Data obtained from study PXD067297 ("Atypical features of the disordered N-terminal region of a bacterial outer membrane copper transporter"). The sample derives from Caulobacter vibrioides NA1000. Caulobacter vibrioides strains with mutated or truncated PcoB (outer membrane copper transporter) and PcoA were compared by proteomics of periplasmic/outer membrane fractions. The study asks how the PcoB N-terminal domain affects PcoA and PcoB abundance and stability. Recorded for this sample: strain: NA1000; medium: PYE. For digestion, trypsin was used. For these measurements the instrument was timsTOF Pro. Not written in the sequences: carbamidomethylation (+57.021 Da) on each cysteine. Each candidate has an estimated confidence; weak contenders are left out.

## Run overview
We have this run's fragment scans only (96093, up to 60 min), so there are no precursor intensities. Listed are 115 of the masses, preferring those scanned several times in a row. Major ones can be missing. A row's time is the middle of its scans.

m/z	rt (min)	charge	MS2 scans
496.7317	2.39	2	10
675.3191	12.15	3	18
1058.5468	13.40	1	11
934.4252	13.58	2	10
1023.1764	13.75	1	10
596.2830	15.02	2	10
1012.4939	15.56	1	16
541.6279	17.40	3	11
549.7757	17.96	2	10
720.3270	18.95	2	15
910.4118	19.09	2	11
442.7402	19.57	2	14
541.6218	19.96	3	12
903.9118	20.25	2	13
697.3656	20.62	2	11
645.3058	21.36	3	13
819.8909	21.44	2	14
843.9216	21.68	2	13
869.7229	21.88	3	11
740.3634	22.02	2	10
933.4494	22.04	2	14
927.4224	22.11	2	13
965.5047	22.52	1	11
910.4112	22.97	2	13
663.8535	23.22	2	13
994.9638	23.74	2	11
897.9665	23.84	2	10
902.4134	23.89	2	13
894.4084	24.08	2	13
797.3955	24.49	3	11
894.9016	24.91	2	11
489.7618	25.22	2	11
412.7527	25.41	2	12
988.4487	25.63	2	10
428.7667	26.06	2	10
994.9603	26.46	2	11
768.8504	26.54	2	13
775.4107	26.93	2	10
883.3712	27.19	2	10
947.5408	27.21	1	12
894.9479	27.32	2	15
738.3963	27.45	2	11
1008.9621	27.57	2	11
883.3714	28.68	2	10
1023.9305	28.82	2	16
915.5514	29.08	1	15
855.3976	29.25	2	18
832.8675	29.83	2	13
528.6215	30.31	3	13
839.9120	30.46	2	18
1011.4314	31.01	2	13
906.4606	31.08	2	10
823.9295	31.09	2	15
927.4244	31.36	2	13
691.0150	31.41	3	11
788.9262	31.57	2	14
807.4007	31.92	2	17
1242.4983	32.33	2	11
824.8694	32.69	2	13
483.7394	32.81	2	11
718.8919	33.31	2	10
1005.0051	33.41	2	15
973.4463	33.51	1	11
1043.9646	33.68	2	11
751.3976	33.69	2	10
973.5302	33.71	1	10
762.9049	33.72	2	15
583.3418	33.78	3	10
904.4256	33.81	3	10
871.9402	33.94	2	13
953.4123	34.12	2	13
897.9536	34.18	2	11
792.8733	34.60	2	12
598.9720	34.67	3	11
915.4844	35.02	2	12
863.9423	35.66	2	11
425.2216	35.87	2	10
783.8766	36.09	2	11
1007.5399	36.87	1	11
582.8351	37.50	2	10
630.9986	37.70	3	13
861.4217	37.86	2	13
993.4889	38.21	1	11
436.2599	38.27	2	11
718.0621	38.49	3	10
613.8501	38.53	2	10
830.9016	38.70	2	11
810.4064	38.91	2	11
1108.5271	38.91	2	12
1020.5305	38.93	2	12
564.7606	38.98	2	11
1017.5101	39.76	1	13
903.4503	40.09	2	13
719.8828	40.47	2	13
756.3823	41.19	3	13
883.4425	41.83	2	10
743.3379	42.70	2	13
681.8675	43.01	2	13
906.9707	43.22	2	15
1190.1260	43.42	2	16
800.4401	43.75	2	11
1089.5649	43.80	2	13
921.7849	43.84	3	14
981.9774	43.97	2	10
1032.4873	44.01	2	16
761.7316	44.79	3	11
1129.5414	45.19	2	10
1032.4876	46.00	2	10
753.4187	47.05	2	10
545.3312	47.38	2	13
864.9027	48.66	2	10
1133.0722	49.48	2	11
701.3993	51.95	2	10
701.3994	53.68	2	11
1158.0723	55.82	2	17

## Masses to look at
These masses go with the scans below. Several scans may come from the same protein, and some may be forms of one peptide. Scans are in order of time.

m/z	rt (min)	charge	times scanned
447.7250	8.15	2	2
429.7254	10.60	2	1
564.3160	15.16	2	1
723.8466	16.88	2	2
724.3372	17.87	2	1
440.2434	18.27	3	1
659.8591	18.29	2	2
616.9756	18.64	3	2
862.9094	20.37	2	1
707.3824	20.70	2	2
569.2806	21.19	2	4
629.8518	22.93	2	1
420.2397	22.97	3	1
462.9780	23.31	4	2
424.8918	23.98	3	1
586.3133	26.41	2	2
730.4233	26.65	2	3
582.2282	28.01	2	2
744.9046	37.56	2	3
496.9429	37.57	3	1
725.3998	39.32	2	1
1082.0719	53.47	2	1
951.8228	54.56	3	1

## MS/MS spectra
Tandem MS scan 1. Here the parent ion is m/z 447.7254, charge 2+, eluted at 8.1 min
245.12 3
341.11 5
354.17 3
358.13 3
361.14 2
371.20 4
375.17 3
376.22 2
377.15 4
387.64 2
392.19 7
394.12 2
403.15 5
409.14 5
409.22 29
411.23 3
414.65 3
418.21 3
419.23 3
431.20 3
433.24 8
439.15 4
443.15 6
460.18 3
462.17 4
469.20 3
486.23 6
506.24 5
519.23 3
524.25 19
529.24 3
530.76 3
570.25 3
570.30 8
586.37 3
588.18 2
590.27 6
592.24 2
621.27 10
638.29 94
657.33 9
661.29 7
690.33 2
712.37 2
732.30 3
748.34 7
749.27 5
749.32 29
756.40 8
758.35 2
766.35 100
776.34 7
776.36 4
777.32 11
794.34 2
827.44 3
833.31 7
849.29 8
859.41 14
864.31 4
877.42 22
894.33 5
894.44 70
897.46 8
Interpreted peaks: y6 766.35; y5 638.29; prec 894.44; y6-NH3 749.32; y3 409.22; y4 524.25; y5-NH3 621.27; y6-H2O 748.34; y3-NH3 392.19; b4 486.23; y4-H2O 506.24; b3 371.20; int NDF 377.15; y2-NH3 245.12; b3-NH3 354.17; int QND 358.13; y6-NH3++ 375.17
ID: KQNDFSR
Confidence: 0.99
Protein: 23S rRNA Gm2251 methyltransferase (CCNA_01297, A0A0H3C674)

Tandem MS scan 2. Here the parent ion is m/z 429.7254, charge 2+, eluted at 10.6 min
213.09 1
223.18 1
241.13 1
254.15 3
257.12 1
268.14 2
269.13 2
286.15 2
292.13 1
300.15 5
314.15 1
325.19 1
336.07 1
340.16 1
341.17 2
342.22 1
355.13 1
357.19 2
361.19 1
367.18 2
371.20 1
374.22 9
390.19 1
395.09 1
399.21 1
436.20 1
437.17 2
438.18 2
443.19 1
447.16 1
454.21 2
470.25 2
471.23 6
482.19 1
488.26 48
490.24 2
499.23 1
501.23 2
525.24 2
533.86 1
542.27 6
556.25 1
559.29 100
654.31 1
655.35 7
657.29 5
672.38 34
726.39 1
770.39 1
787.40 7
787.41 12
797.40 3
Interpreted peaks: y5 559.29; y4 488.26; y6 672.38; y7 787.41; y3 374.22; y6-NH3 655.35; y4-NH3 471.23; y5-NH3 542.27; b3 300.15; y3-NH3 357.19; y2-NH3 286.15; y4-H2O 470.25; y7-NH3 770.39; int ANA 257.12; b4 371.20; int NAQ 314.15
ID: ADLANAQR
Confidence: 0.99
Protein: Chaperone protein ClpB (clpB, Q9A9T4)

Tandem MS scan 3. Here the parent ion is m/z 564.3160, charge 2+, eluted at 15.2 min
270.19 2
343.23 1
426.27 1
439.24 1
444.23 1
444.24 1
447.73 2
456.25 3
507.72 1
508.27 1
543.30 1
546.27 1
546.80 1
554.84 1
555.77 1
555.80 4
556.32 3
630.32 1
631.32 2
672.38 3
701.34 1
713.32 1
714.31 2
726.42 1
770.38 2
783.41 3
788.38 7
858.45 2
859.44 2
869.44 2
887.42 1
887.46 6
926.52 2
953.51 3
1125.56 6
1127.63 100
Interpreted peaks: prec 1127.63; prec-NH3++ 555.80; b9 953.51; y6 672.38; b4 456.25; b2 270.19; y7-NH3 770.38; y8 858.45; b4-NH3 439.24
ID: LRADLANAQR
Confidence: 0.90
Protein: Chaperone protein ClpB (clpB, Q9A9T4)

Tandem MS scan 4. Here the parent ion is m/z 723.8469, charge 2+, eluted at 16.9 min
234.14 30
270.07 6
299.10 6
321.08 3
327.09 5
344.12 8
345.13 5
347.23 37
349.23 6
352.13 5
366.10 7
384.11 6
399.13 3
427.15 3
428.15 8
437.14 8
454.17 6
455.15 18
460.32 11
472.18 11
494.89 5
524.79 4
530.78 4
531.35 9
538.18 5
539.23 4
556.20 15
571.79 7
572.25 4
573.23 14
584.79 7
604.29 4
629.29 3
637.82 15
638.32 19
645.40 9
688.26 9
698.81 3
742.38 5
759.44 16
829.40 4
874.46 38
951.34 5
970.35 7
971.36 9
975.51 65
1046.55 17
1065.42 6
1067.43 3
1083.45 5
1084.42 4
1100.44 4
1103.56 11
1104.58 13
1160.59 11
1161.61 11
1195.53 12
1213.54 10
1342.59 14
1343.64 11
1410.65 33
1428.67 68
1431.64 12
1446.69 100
Interpreted peaks: prec 1446.69; y9 975.51; y8 874.46; y3 347.23; y2 234.14; y13++ iso1 638.32; b6-NH3 455.15; y10 1046.55; y7 759.44; b7-NH3 556.20; y13++ 637.82; b7 573.23; b13-H2O 1195.53; y12 1160.59; y11 1103.56; b6 472.18; y4 460.32; b13 1213.54; y6 645.40; y5 531.35; b8 688.26; b4 344.12; b11-NH3 970.35; y12-H2O++ 571.79; b5-NH3 384.11; b3-NH3 270.07; b6-H2O 454.17; b4-NH3 327.09
ID: GDNGGATDNNAIISK
Confidence: 0.99
Protein: Peptidyl-dipeptidase DCP (CCNA_03816, A0A0H3CG38)

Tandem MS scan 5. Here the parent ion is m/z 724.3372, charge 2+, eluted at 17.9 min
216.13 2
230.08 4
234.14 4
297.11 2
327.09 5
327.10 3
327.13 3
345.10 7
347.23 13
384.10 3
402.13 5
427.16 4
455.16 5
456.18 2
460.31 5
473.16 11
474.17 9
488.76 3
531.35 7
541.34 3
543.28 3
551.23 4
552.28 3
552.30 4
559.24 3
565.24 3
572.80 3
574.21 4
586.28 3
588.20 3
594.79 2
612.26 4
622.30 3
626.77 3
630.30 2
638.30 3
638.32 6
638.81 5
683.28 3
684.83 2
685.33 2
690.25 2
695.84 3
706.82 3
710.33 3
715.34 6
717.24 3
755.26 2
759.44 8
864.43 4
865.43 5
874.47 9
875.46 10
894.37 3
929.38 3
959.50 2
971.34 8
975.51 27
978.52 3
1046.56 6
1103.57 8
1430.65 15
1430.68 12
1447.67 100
Against scan 4, this peptide measures about 0.98 Da heavier. Recurring here: that scan's y3, y4, y5, y7, y8, y9, y10 and y11. Shifted by that mass, divided by the ion's charge: that scan's b4 to 345.10, b6 to 473.16, b7 to 574.21, y13++ to 638.32.
Interpreted peaks: prec 1447.67; y9 975.51; y3 347.23; b6 473.16; y8 iso1 875.46; y8 874.47; y11 1103.57; y7 759.44; b11-NH3 971.34; b4 345.10; y5 531.35; y13++ 638.32; y10 1046.56; prec-H2O++ 715.34; b6-H2O 455.16; b4-H2O 327.09; y4 460.31; b5 402.13; b7 574.21; int N[Deamidated]GG 230.08; y2 234.14; y11++ 552.28; y11-H2O++ 543.28; y14++ 695.84; y2-H2O 216.13
ID: GDN[Deamidated]GGATDNNAIISK
Confidence: 0.95
Protein: Peptidyl-dipeptidase DCP (CCNA_03816, A0A0H3CG38)

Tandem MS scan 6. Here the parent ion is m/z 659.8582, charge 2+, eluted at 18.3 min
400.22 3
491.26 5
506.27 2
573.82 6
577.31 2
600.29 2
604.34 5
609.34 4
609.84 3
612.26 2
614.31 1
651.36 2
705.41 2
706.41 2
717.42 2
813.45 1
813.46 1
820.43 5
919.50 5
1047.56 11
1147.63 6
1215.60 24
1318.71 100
Interpreted peaks: prec 1318.71; y10 1047.56; y11++ 573.82; y8 919.50; y7 820.43; y12++ 609.34; b5 400.22; y4 506.27; y5 577.31; y6 705.41; b9 813.45
ID: TAVGAVDKAPYAR
Confidence: 0.99
Protein: 23S rRNA Gm2251 methyltransferase (CCNA_01297, A0A0H3C674)

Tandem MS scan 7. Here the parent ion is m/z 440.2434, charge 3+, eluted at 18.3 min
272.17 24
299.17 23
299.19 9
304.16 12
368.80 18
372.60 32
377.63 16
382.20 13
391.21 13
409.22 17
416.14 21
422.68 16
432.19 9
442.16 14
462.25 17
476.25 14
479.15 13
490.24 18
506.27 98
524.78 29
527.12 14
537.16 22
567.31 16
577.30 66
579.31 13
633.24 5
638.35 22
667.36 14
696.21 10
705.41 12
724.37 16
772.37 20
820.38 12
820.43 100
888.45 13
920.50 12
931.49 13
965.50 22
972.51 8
The same neutral mass as scan 6, at another charge and at about the same time. Shared peaks include that scan's y4, y5, y6 and y7.
Interpreted peaks: y7 820.43; y4 506.27; y5 577.30; y3 409.22; y3-H2O 391.21; b5-H2O 382.20; y6 705.41; y9-H2O 972.51
ID: TAVGAVDKAPYAR
Confidence: 0.90
Protein: 23S rRNA Gm2251 methyltransferase (CCNA_01297, A0A0H3C674)

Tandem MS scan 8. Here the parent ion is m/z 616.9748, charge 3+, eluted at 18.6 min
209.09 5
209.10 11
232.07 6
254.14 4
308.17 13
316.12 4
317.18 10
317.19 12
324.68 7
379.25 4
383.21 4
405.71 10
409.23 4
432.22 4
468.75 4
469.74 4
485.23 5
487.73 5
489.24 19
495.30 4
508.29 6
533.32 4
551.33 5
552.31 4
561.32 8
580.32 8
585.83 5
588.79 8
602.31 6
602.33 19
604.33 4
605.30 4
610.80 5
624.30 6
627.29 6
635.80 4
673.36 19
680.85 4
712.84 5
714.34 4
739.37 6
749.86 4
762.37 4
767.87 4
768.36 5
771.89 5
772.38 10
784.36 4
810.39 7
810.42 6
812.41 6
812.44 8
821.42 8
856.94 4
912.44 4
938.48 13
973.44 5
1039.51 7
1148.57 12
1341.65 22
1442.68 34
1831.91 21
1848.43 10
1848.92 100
Interpreted peaks: none
ID: unidentified

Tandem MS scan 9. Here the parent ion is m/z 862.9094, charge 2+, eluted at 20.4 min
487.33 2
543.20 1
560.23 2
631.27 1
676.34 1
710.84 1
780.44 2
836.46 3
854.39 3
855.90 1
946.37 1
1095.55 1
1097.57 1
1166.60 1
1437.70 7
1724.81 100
Interpreted peaks: prec 1724.81; y13 1437.70; y7 836.46; prec-NH3++ 854.39; y4 487.33; b6 560.23; b6-NH3 543.20; b7 631.27; y13-NH3++ 710.84; b10 946.37
ID: TADSANAEEGYEALKR
Confidence: 0.90
Protein: Chaperone protein ClpB (clpB, Q9A9T4)

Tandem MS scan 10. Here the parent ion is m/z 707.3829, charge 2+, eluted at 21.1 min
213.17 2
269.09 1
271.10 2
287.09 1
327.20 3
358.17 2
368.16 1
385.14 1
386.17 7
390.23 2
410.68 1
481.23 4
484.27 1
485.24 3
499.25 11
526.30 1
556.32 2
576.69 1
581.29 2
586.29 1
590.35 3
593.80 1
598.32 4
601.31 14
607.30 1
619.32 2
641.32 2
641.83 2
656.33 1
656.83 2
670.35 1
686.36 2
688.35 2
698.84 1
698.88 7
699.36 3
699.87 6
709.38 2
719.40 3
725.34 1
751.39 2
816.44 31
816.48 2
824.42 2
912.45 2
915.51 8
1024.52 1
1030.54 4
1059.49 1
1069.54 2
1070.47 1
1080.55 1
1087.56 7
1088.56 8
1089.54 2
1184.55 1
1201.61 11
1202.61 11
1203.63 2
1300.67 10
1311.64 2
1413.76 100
Interpreted peaks: prec 1413.76; y7 816.44; y11++ 601.31; y11 iso1 1202.61; b5 499.25; y11 1201.61; y12 1300.67; y8 915.51; y10 iso1 1088.56; y10 1087.56; prec-NH3++ 698.88; int VNGD 386.17; b6 598.32; y9 1030.54; b3 327.20; y5 590.35; y6 719.40; b8 824.42; y10-H2O 1069.54; y3 390.23; b6-NH3 581.29; y12-H2O++ 641.83; b10 1024.52
ID: IVNGDVPESLKDK
Confidence: 0.99
Protein: Chaperone protein ClpB (clpB, Q9A9T4)

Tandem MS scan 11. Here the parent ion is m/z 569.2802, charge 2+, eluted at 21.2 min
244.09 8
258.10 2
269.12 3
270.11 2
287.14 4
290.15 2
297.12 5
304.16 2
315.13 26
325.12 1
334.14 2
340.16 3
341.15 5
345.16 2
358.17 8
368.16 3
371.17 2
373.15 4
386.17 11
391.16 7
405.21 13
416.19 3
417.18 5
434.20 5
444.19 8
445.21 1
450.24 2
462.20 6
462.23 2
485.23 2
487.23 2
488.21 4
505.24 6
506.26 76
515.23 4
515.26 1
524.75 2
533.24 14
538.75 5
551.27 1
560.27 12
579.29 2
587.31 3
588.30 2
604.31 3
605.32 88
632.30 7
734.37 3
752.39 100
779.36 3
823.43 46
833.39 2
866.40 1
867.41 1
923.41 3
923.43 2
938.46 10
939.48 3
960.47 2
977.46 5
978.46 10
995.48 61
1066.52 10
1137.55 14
Interpreted peaks: y6 752.39; y5 605.32; y4 506.26; y9 995.48; y7 823.43; b4 315.13; b6 533.24; prec 1137.55; y3 405.21; b5 386.17; y8 938.46; y10 1066.52; int AGD 244.09; a5 358.17; int GDAF 391.16; b7 632.30; a6 505.24; b4-H2O 297.12; y9-H2O 977.46; y2-NH3 287.14; b6-H2O 515.23; a7 604.31; b5-H2O 368.16; y5-H2O 587.31; y2 304.16; y5-NH3 588.30; int DAF 334.14; y10-H2O++ 524.75
ID: AAGDAFVTTER
Confidence: 0.99
Protein: Chaperone protein ClpB (clpB, Q9A9T4)

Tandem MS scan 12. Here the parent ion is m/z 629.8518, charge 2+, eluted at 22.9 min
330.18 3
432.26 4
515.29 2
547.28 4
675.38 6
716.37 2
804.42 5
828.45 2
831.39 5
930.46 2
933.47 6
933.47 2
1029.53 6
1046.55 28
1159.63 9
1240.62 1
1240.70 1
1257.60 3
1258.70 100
Interpreted peaks: prec 1258.70; y9 1046.55; y10 1159.63; y6 675.38; y9-NH3 1029.53; y8 933.47; y7 804.42; y5 547.28; y4 432.26
ID: VLLEEKDGLSR
Confidence: 0.99
Protein: Chaperone protein ClpB (clpB, Q9A9T4)
Likely also present: VMVVDSNPATAR (2+), giving b3 330.18; y5 515.29; y7 716.37; y8 831.39; y9 930.46

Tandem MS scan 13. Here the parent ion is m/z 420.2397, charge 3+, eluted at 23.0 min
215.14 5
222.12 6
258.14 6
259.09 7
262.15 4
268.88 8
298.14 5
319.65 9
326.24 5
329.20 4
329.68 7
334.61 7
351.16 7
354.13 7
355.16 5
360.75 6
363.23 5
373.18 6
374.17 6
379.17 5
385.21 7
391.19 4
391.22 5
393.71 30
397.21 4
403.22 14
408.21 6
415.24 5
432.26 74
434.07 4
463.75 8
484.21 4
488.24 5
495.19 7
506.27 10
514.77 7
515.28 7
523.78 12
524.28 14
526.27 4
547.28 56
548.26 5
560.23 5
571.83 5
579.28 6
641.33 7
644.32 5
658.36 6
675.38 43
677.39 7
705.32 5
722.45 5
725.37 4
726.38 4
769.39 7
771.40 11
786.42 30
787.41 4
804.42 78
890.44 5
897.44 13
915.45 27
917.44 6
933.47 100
The same neutral mass as scan 12, at another charge and at about the same time. The peaks in common include that scan's y4, y5, y6, y7 and y8.
Interpreted peaks: y8 933.47; y7 804.42; y4 432.26; y5 547.28; y6 675.38; y7-H2O 786.42; y7-H2O++ 393.71; y8-H2O 915.45; y9++ iso1 524.28; y9++ 523.78; y6-NH3++ 329.68; y9-H2O++ 514.77; int EK 258.14; y6-NH3 658.36; b3 326.24; y7-NH3 787.41; y2 262.15
ID: VLLEEKDGLSR
Confidence: 0.99
Protein: Chaperone protein ClpB (clpB, Q9A9T4)

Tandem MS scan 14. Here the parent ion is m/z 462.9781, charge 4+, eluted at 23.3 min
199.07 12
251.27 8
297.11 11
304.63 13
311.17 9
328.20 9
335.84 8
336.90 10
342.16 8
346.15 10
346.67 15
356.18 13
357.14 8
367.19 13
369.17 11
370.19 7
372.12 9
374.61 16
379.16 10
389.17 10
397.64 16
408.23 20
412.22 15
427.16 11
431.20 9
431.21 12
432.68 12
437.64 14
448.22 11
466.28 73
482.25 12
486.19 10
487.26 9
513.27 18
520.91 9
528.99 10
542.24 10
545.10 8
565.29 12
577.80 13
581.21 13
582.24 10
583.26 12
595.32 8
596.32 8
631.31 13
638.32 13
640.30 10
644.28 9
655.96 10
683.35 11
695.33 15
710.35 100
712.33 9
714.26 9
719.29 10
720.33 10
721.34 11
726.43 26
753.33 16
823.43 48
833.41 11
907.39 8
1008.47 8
Interpreted peaks: y5 710.35; y3 466.28; y6 823.43; y8++ 513.27; b7 753.33; y5-H2O++ 346.67; y6++ 412.22; int TTLD 431.21; y4 595.32
ID: GELHCVGATTLDEYRK
Confidence: 0.90
Protein: Chaperone protein ClpB (clpB, Q9A9T4)

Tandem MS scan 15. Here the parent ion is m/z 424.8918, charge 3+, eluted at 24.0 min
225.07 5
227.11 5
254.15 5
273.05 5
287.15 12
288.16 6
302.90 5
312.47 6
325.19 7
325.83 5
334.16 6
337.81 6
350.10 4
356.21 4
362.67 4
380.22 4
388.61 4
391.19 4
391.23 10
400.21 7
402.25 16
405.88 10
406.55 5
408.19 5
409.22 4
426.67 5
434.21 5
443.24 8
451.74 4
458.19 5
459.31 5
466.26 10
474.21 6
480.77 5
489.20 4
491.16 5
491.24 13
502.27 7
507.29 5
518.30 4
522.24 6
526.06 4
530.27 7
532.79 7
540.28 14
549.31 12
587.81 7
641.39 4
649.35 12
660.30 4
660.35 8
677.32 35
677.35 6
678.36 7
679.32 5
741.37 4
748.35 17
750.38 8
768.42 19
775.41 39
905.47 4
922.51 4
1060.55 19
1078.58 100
Interpreted peaks: y8 1078.58; y6 775.41; y8-H2O 1060.55; y3 402.25; y4 549.31; y9+++ 405.88; y7++ 466.26; y5-H2O 660.35; y5 678.36; int FRPE 530.27; b6++ 362.67
ID: GHFRPEFLNR
Confidence: 0.99
Protein: Chaperone protein ClpB (clpB, Q9A9T4)

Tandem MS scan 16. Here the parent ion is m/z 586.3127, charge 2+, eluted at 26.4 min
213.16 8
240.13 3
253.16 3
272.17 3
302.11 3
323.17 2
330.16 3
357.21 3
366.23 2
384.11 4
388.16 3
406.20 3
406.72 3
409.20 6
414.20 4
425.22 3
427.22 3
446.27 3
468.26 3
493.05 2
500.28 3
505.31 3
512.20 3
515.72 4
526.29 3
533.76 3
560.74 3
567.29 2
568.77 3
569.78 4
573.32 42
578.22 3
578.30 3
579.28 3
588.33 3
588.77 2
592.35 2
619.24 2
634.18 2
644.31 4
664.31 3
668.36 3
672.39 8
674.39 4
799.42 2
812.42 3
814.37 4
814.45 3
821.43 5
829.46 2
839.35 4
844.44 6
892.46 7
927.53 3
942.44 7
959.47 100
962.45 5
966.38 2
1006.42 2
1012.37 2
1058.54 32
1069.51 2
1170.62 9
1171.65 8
Interpreted peaks: y9 959.47; y5 573.32; y10 1058.54; y6 672.39; b2 213.16; y9-NH3 942.44; y8 844.44; int PESL 427.22
ID: IVN[Deamidated]GDVPESLK
Confidence: 0.99
Protein: Chaperone protein ClpB (clpB, Q9A9T4)

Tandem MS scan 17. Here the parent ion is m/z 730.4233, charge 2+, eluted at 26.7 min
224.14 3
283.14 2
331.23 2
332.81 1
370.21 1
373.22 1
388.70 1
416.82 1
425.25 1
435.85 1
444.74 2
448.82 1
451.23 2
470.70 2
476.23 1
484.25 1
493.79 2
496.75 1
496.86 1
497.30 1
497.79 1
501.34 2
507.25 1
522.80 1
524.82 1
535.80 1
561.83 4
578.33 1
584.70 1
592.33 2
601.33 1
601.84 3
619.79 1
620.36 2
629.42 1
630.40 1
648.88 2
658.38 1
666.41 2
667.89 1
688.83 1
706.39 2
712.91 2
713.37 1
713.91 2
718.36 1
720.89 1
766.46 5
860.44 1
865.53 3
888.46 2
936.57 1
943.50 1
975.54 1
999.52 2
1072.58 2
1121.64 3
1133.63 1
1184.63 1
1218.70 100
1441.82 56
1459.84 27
Interpreted peaks: y12 1218.70; prec 1459.84; y7 766.46; y8 865.53; y11 1121.64; b2-H2O 224.14; y13++ 666.41; y5 501.34; y3 331.23; b10-NH3 999.52; y9 936.57; b5-NH3 507.25; y10++ 497.30; y12-NH3++ 601.33
ID: QLPQGAVHQGLALK
Confidence: 0.99
Protein: 23S rRNA Gm2251 methyltransferase (CCNA_01297, A0A0H3C674)

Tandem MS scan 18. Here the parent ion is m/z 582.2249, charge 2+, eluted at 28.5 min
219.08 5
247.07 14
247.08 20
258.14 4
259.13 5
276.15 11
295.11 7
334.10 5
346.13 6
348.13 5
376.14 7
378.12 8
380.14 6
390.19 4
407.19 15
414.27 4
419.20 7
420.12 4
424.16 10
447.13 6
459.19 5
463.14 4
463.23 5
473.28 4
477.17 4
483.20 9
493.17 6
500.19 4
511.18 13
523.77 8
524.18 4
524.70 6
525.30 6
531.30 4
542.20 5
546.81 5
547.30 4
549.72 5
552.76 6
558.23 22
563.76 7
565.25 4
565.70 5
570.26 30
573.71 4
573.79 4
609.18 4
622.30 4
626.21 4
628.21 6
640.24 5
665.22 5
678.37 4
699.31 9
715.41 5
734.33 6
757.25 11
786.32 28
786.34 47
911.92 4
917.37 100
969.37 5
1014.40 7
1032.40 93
Interpreted peaks: y7 917.37; y8 1032.40; y6 786.34; y4 570.26; b2 247.08; y3 407.19; b6 757.25; y2 276.15; int EYM 424.16; y5 699.31; b3 378.12; y8-H2O 1014.40; int YM 295.11; b4-H2O 447.13; y2-NH3 259.13; a2 219.08; y7++ 459.19; int DMS 334.10; y2-H2O 258.14; prec-NH3++ 573.71
ID: MDMSEYMEK
Confidence: 0.99
Protein: Chaperone protein ClpB (clpB, Q9A9T4)

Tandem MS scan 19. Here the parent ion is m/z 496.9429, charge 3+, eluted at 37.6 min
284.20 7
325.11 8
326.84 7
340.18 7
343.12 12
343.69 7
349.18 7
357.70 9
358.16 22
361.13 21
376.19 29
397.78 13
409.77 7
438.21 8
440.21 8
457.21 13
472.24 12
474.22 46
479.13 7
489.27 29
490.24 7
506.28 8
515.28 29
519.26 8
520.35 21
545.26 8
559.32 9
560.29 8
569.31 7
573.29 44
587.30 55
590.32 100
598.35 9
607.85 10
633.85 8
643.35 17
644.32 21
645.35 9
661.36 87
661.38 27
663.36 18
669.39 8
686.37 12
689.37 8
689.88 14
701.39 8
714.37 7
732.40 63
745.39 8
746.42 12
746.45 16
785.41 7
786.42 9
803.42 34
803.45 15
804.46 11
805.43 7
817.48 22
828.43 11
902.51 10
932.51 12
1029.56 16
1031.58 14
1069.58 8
Interpreted peaks: y5 590.32; y6 661.36; y7 732.40; b6 587.30; b5 474.22; y3 376.19; y4 489.27; y6-H2O 643.35; y8 803.45; b7 686.37; y4-NH3 472.24; b9 828.43; y9 902.51; y7-H2O++ 357.70; y8-NH3 786.42; y11-NH3 1069.58; y8-H2O 785.41
ID: ISDSAIVAAATLSNR
Confidence: 0.90
Protein: Chaperone protein ClpB (clpB, Q9A9T4)

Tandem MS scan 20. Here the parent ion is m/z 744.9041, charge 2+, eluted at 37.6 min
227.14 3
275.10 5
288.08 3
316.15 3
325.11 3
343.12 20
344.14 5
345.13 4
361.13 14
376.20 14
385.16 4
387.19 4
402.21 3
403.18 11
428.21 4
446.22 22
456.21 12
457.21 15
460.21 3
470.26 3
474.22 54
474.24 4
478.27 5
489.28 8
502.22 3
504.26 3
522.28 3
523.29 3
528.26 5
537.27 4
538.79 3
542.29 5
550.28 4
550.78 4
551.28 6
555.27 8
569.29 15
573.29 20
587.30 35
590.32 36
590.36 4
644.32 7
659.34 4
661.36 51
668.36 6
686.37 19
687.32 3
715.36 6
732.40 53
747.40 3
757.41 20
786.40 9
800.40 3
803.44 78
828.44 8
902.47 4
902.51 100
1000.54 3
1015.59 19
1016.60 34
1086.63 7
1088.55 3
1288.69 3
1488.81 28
Same neutral mass as scan 19, at another charge and at about the same time. The peaks in common include scan 19's b9, y3, y4, y5, y6, y7, y8 and y9.
Interpreted peaks: y9 902.51; y8 803.44; b5 474.22; y7 732.40; y6 661.36; y5 590.32; b6 587.30; prec 1488.81; a5 446.22; b8 757.41; y5-NH3 573.29; y10 1015.59; b7 686.37; b6-H2O 569.29; y3 376.20; int SDSA 361.13; b5-H2O 456.21; b4 403.18; y8-NH3 786.40; y4 489.28; b9 828.44; y11 1086.63; y6-NH3 644.32; y7-NH3 715.36; b7-H2O 668.36; y13 1288.69; b11 1000.54; b3 316.15
ID: ISDSAIVAAATLSNR
Confidence: 0.99
Protein: Chaperone protein ClpB (clpB, Q9A9T4)

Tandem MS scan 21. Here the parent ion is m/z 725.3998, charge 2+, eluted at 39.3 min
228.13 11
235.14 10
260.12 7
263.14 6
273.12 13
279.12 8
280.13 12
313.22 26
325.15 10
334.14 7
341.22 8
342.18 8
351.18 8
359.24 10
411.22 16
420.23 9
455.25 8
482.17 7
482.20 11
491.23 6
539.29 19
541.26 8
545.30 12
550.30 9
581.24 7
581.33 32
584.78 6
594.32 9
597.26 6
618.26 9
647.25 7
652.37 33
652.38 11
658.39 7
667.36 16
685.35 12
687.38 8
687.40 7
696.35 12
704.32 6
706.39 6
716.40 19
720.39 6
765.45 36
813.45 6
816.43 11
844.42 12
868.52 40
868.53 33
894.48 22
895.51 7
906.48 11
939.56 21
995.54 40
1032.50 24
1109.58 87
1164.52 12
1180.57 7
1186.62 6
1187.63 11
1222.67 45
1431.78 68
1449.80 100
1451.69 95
Interpreted peaks: prec 1449.80; y10 1109.58; y11 1222.67; y9 995.54; y7 765.45; y6 652.37; y5 581.33; a4 313.22; y8 894.48; prec-H2O++ 716.40; b6-NH3 539.29; y13-NH3++ 667.36; y3 411.22; b7 685.35; b3 228.13; b4 341.22
ID: VGAINTELAGLYTK
Confidence: 0.99
Protein: Peptidyl-dipeptidase DCP (CCNA_03816, A0A0H3CG38)
Likely also present: YVSCAPLIGEAIR (2+), giving b2 263.14; y3 359.24; y5 545.30; b5 581.24; y6 658.39; y8 868.53; y9 939.56; y11 1186.62

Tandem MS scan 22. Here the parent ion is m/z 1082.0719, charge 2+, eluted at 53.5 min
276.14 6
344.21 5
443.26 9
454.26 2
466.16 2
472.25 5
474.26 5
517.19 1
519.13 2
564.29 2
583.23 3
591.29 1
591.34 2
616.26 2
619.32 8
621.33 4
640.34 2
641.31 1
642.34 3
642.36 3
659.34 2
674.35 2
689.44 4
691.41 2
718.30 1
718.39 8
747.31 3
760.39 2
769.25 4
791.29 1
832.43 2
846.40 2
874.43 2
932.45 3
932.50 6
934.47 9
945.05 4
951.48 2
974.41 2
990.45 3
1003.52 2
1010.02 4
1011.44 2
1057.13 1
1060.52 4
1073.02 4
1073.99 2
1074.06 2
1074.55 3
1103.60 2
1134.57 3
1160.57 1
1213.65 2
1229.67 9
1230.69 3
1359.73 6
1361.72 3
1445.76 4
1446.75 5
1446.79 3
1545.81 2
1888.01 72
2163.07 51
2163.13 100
Interpreted peaks: prec 2163.13; y17 1888.01; b8 934.47; int PVFV 443.26; y11 1229.67; b5 619.32; b6 718.39; b2 276.14; y8 932.50; y13 iso1 1446.75; b4 472.25; y13 1445.76; int PVFVSE 659.34; b11-H2O 1213.65
ID: FQPVFVSEPTVEDTVSILR
Confidence: 0.90
Protein: Chaperone protein ClpB (clpB, Q9A9T4)
Likely also present: QEENVYNLAVATAETIGAGGR (2+), giving y8 760.39; b8 990.45; y11 1003.52; b10 1160.57

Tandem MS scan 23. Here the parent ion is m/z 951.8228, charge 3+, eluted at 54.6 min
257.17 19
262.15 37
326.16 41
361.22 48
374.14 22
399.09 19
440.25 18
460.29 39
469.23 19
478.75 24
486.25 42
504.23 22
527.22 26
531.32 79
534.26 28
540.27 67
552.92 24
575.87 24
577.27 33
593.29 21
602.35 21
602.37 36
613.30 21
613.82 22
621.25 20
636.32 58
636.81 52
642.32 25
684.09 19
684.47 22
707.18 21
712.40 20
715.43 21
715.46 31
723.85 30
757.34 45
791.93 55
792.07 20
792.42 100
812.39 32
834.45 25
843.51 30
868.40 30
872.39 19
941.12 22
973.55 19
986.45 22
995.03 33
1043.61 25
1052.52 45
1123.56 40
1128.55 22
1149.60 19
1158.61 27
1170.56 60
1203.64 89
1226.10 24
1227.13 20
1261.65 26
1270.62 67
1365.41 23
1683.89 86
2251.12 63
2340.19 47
Interpreted peaks: y15++ iso1 792.42; y16 1683.89; y5 531.32; int PEVVD 540.27; y22-H2O 2251.12; b12 1170.56; y15++ 791.93; y3 361.22; y23 2340.19; b8 757.34; y4 460.29; y2 262.15; y6 602.37; y8 843.51; y11 1158.61; y25-H2O++ 1261.65; b7 642.32; y24-H2O++ 1226.10; b10 986.45; y7 715.43
ID: LAEAEAGDTQALTPEVVDAEQIAAVVSR
Confidence: 0.99
Protein: Chaperone protein ClpB (clpB, Q9A9T4)

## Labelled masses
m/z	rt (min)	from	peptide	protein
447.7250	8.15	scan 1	KQNDFSR	23S rRNA Gm2251 methyltransferase (A0A0H3C674)
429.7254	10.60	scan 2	ADLANAQR	clpB
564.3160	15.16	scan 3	LRADLANAQR	clpB
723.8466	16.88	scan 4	GDNGGATDNNAIISK	Peptidyl-dipeptidase DCP (A0A0H3CG38)
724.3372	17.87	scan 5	GDN[Deamidated]GGATDNNAIISK	Peptidyl-dipeptidase DCP (A0A0H3CG38)
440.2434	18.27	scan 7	TAVGAVDKAPYAR	23S rRNA Gm2251 methyltransferase (A0A0H3C674)
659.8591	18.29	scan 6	TAVGAVDKAPYAR	23S rRNA Gm2251 methyltransferase (A0A0H3C674)
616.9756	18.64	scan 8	unassigned	-
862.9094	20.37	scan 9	TADSANAEEGYEALKR	clpB
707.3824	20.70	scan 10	IVNGDVPESLKDK	clpB
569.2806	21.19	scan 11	AAGDAFVTTER	clpB
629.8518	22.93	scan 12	VLLEEKDGLSR	clpB
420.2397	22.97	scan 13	VLLEEKDGLSR	clpB
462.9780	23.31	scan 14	GELHCVGATTLDEYRK	clpB
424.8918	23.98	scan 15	GHFRPEFLNR	clpB
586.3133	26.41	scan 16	IVN[Deamidated]GDVPESLK	clpB
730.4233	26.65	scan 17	QLPQGAVHQGLALK	23S rRNA Gm2251 methyltransferase (A0A0H3C674)
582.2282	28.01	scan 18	MDMSEYMEK	clpB
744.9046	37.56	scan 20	ISDSAIVAAATLSNR	clpB
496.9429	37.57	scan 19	ISDSAIVAAATLSNR	clpB
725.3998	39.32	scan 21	VGAINTELAGLYTK	Peptidyl-dipeptidase DCP (A0A0H3CG38)
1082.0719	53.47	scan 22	FQPVFVSEPTVEDTVSILR	clpB
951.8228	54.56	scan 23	LAEAEAGDTQALTPEVVDAEQIAAVVSR	clpB

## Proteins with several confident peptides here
- Scans 1, 6, 7 and 17: 3 peptides of 23S rRNA Gm2251 methyltransferase (CCNA_01297, A0A0H3C674). These scans cover residues 26-32, 93-106 and 170-182 of its 278 residues.
- Scans 2, 3, 9, 10, 11, 12, 13, 14, 15, 16, 18, 19, 20, 22 and 23: 13 peptides of Chaperone protein ClpB (clpB, Q9A9T4). These scans cover residues 37-47, 100-110, 148-163, 223-235, 306-321, 333-351, 365-379, 482-491, 513-540, 630-638 and 745-754 of its 859 residues.
- Scans 4, 5 and 21: 2 peptides of Peptidyl-dipeptidase DCP (CCNA_03816, A0A0H3CG38). These scans cover residues 184-197 and 274-288 of its 708 residues.